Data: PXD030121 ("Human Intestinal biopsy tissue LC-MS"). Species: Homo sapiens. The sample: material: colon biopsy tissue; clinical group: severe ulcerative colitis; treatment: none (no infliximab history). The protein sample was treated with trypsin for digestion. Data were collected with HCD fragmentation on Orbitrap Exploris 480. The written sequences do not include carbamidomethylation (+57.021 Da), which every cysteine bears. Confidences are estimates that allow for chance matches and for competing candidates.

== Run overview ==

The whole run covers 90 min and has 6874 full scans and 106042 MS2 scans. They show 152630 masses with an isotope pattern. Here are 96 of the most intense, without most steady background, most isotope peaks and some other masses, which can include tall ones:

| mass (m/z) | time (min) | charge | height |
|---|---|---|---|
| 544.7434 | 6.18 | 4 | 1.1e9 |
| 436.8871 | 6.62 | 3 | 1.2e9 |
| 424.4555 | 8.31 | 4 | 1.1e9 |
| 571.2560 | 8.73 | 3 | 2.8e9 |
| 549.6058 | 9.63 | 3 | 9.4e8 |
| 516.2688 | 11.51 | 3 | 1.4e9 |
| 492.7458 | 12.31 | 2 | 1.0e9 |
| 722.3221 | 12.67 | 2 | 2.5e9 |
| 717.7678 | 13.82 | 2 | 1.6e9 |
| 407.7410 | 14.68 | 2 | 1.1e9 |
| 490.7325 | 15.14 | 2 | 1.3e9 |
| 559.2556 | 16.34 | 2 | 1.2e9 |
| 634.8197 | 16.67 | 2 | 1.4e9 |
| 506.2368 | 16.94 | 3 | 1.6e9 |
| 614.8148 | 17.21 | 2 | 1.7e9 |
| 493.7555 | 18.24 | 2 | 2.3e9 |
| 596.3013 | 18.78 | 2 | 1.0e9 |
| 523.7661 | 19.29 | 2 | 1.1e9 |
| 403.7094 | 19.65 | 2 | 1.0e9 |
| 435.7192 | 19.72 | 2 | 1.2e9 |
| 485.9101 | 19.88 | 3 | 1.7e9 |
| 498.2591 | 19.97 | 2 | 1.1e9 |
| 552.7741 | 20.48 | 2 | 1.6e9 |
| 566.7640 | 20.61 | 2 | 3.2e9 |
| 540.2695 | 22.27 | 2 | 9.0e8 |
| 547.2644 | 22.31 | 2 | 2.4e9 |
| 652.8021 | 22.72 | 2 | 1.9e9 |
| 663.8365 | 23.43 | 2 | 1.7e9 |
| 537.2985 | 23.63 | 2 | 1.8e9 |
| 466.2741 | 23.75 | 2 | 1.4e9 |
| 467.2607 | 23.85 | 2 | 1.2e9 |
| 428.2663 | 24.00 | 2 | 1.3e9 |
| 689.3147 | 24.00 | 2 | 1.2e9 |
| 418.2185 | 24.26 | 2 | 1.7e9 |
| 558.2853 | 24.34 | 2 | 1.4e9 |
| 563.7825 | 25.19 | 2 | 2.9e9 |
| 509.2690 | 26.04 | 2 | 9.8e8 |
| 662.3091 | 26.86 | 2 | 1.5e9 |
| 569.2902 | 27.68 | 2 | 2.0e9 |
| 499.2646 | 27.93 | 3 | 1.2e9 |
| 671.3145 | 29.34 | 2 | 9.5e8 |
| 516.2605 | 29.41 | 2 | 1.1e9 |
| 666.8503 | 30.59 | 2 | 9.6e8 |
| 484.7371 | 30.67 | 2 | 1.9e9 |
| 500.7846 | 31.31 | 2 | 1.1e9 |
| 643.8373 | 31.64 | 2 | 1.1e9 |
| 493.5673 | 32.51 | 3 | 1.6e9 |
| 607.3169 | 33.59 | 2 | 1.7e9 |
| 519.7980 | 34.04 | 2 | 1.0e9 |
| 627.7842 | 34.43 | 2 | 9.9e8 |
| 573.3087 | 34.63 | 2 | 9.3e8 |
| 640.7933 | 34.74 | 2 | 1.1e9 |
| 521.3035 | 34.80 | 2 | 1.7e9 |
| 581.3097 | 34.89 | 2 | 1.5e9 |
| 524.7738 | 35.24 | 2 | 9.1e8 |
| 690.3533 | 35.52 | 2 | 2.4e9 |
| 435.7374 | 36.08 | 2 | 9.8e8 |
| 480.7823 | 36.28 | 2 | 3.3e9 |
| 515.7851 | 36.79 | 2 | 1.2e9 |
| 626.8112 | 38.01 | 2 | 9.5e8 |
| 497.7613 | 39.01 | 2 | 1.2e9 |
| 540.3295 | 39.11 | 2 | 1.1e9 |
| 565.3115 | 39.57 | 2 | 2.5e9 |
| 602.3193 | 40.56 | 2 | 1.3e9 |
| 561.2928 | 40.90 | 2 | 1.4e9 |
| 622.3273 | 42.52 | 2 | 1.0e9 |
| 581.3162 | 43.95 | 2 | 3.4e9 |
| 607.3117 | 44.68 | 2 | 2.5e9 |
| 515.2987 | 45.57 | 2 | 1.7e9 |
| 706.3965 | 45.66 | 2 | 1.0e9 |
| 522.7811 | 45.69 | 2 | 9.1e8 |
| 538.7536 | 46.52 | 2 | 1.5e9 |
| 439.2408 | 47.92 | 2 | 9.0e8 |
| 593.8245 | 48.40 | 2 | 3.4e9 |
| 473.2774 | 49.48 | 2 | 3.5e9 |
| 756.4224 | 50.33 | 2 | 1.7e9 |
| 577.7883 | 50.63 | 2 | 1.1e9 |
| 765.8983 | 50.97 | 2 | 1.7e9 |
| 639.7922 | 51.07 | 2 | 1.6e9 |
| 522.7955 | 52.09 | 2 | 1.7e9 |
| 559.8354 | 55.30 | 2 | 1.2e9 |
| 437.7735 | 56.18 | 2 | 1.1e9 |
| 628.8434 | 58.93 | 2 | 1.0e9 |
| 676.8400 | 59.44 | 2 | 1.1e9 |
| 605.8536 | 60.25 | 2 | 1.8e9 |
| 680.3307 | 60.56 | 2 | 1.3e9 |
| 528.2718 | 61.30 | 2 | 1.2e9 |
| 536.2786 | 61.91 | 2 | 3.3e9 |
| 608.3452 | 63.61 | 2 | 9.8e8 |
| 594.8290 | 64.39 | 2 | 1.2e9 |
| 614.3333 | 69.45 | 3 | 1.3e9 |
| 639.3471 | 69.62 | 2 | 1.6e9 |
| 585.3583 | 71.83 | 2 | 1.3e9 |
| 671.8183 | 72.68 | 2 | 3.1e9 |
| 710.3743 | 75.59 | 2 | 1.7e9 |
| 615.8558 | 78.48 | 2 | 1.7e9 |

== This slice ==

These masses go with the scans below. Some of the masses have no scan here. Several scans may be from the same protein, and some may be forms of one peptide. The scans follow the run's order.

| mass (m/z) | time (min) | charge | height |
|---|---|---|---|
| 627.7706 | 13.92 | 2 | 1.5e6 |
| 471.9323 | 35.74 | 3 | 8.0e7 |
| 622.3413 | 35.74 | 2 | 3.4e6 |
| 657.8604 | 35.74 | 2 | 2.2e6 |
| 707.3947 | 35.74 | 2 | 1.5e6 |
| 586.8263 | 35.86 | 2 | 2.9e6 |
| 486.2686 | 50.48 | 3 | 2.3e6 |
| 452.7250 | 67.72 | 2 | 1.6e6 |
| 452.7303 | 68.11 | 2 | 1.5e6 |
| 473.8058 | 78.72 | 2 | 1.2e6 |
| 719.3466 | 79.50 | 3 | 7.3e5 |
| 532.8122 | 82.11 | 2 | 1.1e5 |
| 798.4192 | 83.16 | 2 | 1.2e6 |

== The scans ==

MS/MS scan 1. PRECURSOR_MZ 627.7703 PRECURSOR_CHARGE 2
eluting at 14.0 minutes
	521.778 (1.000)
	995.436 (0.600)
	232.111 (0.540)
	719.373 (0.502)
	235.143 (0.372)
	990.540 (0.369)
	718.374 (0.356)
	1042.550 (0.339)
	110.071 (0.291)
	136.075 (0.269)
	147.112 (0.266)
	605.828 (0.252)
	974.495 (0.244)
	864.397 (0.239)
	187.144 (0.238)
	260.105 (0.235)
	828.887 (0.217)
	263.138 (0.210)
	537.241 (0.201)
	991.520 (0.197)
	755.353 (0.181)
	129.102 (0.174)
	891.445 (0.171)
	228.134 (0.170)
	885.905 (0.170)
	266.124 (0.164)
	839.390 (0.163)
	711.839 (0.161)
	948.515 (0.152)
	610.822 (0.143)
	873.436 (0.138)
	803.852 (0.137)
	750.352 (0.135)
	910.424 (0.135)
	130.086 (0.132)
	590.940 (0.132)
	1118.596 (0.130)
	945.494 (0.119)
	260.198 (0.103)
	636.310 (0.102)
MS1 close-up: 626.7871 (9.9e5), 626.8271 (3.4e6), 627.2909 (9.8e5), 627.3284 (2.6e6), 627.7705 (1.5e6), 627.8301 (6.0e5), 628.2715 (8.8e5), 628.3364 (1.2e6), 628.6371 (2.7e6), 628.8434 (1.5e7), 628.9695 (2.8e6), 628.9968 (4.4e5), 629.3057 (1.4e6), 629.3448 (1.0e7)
Best candidate: CVMNNVTCTR
Chance of being right: 99%
Ions assigned:
ion	m/z
a2	232.111
b2	260.105
y4	537.241
y5	636.310
y6	750.352
y7	864.397
y8	995.436

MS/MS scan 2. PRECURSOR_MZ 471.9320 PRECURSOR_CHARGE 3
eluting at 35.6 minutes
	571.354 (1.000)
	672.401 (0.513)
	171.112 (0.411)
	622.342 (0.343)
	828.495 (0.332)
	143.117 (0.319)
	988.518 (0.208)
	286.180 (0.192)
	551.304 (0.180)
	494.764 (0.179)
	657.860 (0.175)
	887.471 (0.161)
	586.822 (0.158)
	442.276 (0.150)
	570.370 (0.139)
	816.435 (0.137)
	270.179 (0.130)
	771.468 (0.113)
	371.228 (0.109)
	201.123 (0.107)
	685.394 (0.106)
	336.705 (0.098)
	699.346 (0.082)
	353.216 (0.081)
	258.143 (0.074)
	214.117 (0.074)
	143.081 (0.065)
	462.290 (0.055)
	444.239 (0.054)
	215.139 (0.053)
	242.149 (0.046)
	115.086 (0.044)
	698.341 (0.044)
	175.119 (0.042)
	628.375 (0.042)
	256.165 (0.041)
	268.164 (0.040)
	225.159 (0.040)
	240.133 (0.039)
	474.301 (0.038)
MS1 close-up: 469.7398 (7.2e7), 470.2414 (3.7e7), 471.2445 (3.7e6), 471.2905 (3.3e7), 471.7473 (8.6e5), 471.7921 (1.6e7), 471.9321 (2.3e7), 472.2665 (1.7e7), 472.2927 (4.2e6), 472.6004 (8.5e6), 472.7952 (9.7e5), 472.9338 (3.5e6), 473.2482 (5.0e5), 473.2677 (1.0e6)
Best candidate: VAAALTAMDKPLGR
Chance of being right: 99%
Ions assigned:
ion	m/z
int(AA-CO)	115.086
int(AA)	143.081
a2	143.117
b2	171.112
y1	175.119
int(AAA)	214.117
int(LT)	215.139
b3	242.149
int(AAL)	256.165
int(PLG)	268.164
y4	442.276
y8^2	444.239
y9^2	494.764
y10^2	551.304
y5	570.370
y11^2	586.822
y12^2	622.342
y13^2	657.860
y6	685.394
y7	816.435
y8	887.471
y9	988.518

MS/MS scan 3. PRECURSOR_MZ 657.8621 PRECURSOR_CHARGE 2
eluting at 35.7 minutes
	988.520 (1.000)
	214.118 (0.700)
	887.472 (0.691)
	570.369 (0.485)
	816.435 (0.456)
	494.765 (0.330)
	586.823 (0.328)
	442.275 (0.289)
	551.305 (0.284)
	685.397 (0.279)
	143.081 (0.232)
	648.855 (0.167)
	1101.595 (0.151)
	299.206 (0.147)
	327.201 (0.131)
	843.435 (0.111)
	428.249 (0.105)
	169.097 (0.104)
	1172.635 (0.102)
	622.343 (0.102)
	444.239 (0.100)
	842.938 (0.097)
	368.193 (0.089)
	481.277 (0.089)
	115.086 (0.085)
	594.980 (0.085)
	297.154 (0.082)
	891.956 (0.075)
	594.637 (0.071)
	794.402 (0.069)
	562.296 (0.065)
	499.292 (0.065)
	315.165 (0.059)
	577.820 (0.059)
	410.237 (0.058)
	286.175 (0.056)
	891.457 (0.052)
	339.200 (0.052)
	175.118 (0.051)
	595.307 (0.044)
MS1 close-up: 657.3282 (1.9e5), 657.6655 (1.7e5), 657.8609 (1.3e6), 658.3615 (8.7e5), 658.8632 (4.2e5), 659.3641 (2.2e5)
Relative to scan 2, the neutral mass is about 99.06 Da lighter. The two peak together, so the shorter may have broken off the longer in the ion source. Recurring here: that scan's y7, y8, y8^2, y9, y9^2, y10^2, y11^2 and y12^2. Shifted by that mass: that scan's b3 to 143.081 (b2 here).
Best candidate: AAALTAMDKPLGR
Chance of being right: 99%
Ions assigned:
ion	m/z
a2	115.086
b2	143.081
y1	175.118
b3	214.118
int(ALT)	286.175
a4	299.206
b4	327.201
b5-H2O	410.237
b5	428.249
y4	442.275
y8^2	444.239
b6-H2O	481.277
y9^2	494.765
y10^2	551.305
b12-NH3^2	562.296
y5	570.369
y11-H2O^2	577.820
y11^2	586.823
y12^2	622.343
precursor-H2O^2	648.855
y6	685.397
y7	816.435
y8	887.472
y9	988.520
y10	1101.595
y11	1172.635

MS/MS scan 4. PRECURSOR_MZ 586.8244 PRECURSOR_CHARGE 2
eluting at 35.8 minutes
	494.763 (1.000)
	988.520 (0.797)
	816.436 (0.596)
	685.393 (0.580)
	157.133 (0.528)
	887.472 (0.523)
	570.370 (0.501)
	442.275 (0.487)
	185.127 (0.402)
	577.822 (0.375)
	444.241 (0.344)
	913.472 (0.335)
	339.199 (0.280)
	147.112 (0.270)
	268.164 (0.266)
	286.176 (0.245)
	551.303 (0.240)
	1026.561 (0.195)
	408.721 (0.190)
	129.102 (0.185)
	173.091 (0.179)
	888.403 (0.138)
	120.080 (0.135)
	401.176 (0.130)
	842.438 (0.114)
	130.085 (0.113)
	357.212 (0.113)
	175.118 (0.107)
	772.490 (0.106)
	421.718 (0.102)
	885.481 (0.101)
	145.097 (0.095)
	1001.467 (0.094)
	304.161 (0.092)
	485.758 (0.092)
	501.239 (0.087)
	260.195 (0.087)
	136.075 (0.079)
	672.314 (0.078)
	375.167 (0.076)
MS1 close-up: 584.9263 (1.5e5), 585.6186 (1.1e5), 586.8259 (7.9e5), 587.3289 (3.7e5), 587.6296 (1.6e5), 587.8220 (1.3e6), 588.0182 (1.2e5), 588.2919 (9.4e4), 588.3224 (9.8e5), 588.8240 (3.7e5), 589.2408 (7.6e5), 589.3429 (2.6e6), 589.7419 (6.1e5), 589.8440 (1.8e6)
Compared with scan 3, this peptide measures about 142.08 Da lighter. Recurring here: scan 3's y5, y6, y7, y8, y8^2, y9, y9^2 and y10^2. Shifted by that mass: that scan's b4 to 185.127 (b2 here), b5 to 286.176 (b3 here).
Best candidate: ALTAMDKPLGR
Chance of being right: 99%
Ions assigned:
ion	m/z
int(TA-CO)	145.097
a2	157.133
int(TA)	173.091
y1	175.118
b2	185.127
b3-H2O	268.164
b3	286.176
b4-H2O	339.199
b4	357.212
int(MDK)	375.167
y7^2	408.721
y4	442.275
y8^2	444.241
y9-H2O^2	485.758
y9^2	494.763
y10^2	551.303
y5	570.370
precursor-H2O^2	577.822
y6	685.393
y7	816.436
y8	887.472
y9	988.520

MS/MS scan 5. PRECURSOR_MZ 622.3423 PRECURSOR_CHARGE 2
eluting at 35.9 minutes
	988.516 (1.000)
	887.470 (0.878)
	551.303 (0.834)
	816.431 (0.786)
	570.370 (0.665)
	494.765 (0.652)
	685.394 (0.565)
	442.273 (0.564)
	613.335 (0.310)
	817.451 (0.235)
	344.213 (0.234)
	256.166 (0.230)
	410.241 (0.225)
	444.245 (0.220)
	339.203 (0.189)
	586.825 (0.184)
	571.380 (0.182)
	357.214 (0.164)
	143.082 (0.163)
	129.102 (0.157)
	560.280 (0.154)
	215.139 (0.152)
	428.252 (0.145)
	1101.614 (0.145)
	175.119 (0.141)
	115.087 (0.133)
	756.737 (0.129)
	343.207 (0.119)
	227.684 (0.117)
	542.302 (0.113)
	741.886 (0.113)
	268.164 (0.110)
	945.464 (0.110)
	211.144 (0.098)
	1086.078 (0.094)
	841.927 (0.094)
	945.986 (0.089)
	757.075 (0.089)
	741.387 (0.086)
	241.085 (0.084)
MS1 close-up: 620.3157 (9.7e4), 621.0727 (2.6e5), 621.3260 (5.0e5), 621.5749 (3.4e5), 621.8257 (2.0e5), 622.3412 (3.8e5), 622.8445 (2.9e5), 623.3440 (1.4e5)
Relative to scan 4, the neutral mass is about 71.04 Da heavier. Recurring here: scan 4's y5, y6, y7, y8, y8^2, y9, y9^2 and y10^2. Moved by the same mass: scan 4's b2 to 256.166 (b3 here), b3 to 357.214 (b4 here), b4 to 428.252 (b5 here).
Best candidate: AALTAMDKPLGR
Chance of being right: 99%
Ions assigned:
ion	m/z
a2	115.087
b2	143.082
y1	175.119
int(PL)	211.144
int(LT)	215.139
b3	256.166
int(PLG)	268.164
b4-H2O	339.203
y6^2	343.207
b4	357.214
b5-H2O	410.241
b5	428.252
y4	442.273
y8^2	444.245
y9^2	494.765
y10-H2O^2	542.302
y10^2	551.303
y5	570.370
y11^2	586.825
precursor-H2O^2	613.335
y6	685.394
y7	816.431
y8	887.470
y9	988.516
y10	1101.614

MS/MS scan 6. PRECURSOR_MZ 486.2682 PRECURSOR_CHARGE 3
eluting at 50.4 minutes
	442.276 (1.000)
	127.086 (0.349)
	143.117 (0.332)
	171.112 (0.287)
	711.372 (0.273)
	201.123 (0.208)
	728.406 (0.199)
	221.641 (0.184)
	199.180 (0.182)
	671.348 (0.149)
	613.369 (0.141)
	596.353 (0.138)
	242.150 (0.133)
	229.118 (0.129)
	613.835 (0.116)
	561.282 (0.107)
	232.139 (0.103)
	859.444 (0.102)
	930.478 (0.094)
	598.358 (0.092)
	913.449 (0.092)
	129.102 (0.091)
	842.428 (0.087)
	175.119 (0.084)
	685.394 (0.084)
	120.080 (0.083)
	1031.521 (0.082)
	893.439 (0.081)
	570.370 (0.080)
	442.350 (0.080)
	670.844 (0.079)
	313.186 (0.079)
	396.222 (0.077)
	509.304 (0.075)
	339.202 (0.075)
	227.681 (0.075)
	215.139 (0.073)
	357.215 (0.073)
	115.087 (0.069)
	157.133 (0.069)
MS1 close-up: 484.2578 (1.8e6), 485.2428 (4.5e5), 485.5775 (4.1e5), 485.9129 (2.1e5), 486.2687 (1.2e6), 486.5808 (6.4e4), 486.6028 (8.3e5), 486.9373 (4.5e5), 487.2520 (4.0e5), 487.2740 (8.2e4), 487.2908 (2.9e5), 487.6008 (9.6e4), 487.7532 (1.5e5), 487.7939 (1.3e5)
Relative to scan 2, the neutral mass is about 43.01 Da heavier. Recurring here: that scan's b2, b3, y1 and y4. Moved by the same mass: scan 2's y5 to 613.369, y6 to 728.406, y7 to 859.444, y8 to 930.478, y9 to 1031.521.
Best candidate: VAAALTAMDK[+43.0058]PLGR
Chance of being right: 90%
Ions assigned:
ion	m/z
a2	143.117
b2	171.112
y1	175.119
int(LT)	215.139
y4^2	221.641
y2	232.139
b3	242.150
b4	313.186
int(AALT)	357.215
y4	442.276
b6-H2O	509.304
y5-NH3	596.353
b7	598.358
y5	613.369
y13-NH3^2	670.844
y6	728.406
y7	859.444
y8-NH3	913.449
y8	930.478
y9	1031.521

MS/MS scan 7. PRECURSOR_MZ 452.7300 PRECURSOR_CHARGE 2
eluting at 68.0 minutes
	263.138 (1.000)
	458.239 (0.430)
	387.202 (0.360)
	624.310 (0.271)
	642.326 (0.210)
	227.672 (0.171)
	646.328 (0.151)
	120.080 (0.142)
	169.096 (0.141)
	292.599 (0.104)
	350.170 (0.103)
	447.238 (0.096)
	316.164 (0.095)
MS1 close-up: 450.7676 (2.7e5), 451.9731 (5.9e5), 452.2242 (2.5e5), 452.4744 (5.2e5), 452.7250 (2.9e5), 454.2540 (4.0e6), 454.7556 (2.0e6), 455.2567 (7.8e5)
Best candidate: APFAAPSPF
Chance of being right: 98%
Ions assigned:
ion	m/z
F immonium	120.080
b2	169.096
y2	263.138
b3	316.164
y3	350.170
b4	387.202
b5	458.239
b7-H2O	624.310
b7	642.326

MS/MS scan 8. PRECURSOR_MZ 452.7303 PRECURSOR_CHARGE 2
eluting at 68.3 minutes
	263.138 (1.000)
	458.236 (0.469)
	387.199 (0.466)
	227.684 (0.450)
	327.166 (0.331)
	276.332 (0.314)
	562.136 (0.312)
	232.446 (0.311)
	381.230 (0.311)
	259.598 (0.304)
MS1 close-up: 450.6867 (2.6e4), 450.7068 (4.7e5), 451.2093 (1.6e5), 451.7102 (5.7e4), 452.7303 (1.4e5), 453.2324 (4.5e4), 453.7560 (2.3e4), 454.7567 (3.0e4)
The same precursor as scan 7 and at about the same time. The peaks in common include scan 7's b4, b5 and y2.
Best candidate: APFAAPSPF
Chance of being right: 75%
Other possibilities: something else (confidence 25%)
Ions assigned:
ion	m/z
y2	263.138
int(AAPS)	327.166
b4	387.199
b5	458.236

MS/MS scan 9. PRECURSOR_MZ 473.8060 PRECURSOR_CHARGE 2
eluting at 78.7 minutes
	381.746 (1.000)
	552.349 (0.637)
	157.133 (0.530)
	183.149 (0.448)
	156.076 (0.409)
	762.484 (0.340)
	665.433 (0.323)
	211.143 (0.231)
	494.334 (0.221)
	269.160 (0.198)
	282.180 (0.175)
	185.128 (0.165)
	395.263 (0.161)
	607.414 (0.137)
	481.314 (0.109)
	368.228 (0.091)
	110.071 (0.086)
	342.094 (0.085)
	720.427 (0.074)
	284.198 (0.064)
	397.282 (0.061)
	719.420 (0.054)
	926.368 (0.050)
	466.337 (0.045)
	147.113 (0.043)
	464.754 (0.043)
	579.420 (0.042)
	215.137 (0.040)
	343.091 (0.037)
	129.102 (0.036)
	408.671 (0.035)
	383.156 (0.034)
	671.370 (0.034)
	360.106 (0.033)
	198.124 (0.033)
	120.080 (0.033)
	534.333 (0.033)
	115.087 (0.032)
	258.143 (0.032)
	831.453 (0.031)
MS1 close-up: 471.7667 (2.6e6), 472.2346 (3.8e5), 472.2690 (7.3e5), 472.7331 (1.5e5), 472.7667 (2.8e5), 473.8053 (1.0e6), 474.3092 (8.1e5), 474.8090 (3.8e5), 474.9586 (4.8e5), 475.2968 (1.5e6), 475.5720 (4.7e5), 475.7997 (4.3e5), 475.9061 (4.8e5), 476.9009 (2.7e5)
Best candidate: ALPLALVLH
Chance of being right: 99%
Ions assigned:
ion	m/z
H immonium	110.071
y1	156.076
a2	157.133
int(LP-CO)	183.149
b2	185.128
int(LP)	211.143
y2	269.160
b3	282.180
int(ALV)	284.198
y3	368.228
y7^2	381.746
b4	395.263
int(LALV)	397.282
y4	481.314
int(PLALV)	494.334
y5	552.349
int(PLALVL)	607.414
y6	665.433
y7	762.484

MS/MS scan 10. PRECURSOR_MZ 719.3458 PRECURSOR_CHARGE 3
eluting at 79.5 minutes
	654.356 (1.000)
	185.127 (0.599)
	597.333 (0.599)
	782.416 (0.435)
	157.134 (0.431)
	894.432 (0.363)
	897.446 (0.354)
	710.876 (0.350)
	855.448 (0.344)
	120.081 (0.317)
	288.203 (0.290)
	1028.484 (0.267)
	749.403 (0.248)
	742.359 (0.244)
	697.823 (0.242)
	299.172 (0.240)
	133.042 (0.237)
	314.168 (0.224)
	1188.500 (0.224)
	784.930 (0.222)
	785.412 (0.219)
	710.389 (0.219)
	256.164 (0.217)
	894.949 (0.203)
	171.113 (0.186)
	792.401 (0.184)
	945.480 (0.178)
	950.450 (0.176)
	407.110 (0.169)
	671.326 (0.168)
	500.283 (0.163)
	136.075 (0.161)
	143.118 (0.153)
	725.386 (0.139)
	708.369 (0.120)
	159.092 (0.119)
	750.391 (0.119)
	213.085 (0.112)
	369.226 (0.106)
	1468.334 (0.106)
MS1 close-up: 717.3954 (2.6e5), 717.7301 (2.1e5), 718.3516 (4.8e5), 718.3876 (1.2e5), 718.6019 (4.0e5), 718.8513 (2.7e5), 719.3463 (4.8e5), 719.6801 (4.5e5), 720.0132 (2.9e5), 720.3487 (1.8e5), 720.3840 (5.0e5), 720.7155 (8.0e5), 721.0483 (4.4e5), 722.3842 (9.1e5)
Best candidate: ALEVEEALLCMDGAGPPDLR
Chance of being right: 99%
Ions assigned:
ion	m/z
C(cam) immonium	133.042
a2	157.134
b2	185.127
y2	288.203
y5^2	299.172
b3	314.168
y4	500.283
y5	597.333
y6	654.356
b6	671.326
y7-NH3	708.369
y7	725.386
b7	742.359
y8	782.416
b8	855.448
y9	897.446
y10	1028.484
y11	1188.500

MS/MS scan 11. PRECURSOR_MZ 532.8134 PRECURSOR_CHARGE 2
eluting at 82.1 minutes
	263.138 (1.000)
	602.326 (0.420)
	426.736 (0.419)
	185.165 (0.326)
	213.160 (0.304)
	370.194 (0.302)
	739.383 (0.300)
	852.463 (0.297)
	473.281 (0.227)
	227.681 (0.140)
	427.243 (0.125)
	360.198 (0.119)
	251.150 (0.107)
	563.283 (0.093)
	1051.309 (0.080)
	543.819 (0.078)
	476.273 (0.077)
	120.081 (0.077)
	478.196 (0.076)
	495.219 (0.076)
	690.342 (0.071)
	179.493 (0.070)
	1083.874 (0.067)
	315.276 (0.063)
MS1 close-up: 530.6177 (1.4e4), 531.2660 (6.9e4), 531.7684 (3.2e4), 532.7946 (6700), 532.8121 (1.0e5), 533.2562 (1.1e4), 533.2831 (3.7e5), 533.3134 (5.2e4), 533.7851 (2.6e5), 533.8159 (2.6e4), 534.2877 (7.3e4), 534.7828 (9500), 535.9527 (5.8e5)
Best candidate: LVLHELGAGR
Chance of being right: 99%
Ions assigned:
ion	m/z
a2	185.165
b2	213.160
int(LH)	251.150
y4	360.198
y7^2	370.194
y8^2	426.736
y5	473.281
y9^2	476.273
y6	602.326
y7	739.383
y8	852.463

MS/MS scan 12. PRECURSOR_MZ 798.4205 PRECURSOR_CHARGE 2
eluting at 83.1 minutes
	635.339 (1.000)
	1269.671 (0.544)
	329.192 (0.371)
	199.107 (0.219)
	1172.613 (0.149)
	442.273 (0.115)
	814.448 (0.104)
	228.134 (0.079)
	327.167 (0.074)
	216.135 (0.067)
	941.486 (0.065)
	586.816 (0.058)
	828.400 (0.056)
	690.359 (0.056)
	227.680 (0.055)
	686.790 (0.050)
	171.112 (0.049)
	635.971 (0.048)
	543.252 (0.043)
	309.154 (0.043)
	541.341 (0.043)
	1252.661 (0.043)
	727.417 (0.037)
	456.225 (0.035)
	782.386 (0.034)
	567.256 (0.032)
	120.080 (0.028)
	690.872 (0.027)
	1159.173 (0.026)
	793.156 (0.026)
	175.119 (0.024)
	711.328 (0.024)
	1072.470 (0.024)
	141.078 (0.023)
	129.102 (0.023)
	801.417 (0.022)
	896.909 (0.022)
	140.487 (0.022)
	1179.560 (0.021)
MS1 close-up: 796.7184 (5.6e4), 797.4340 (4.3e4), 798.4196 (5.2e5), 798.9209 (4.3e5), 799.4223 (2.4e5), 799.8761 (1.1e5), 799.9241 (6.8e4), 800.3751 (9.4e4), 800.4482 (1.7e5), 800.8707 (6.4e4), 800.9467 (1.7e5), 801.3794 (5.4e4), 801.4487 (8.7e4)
Best candidate: [+42.0106]-GVQPPNFSWVLPGR
Chance of being right: 99%
Ions assigned:
ion	m/z
F immonium	120.080
a2	171.112
y1	175.119
b2	199.107
int(VQ)	228.134
b3-H2O	309.154
b3	327.167
y3	329.192
y4	442.273
int(PPNF)	456.225
y5	541.341
int(PPNFS)	543.252
y10^2	586.816
y11^2	635.339
y12-H2O^2	690.359
y6	727.417
b7	782.386
y7	814.448
y10	1172.613
y11-NH3	1252.661
y11	1269.671

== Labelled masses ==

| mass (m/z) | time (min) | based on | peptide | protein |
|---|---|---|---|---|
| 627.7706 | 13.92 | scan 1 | CVMNNVTCTR | FABP5 |
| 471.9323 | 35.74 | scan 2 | VAAALTAMDKPLGR | TYMP |
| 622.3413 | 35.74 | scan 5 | AALTAMDKPLGR | TYMP |
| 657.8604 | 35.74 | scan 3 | AAALTAMDKPLGR | TYMP |
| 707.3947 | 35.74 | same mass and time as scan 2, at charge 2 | VAAALTAMDKPLGR | TYMP |
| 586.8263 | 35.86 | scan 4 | ALTAMDKPLGR | TYMP |
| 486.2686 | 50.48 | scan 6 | VAAALTAMDK[+43.0058]PLGR | TYMP |
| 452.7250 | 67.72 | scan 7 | APFAAPSPF | TYMP |
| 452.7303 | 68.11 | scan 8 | APFAAPSPF (uncertain) | TYMP, if the peptide is right |
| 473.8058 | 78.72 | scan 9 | ALPLALVLH | TYMP |
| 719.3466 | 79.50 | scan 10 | ALEVEEALLCMDGAGPPDLR | TYMP |
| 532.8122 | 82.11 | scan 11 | LVLHELGAGR | TYMP |
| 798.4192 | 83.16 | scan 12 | [+42.0106]-GVQPPNFSWVLPGR | DUSP23 |

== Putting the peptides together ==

- Scans 2, 3, 4, 5, 6, 7, 9, 10 and 11: 8 peptides of Thymidine phosphorylase (TYMP, P19971). These scans cover residues 266-279, 284-303, 394-408 and 465-473 of its 482 residues. Scan 8 may belong here too.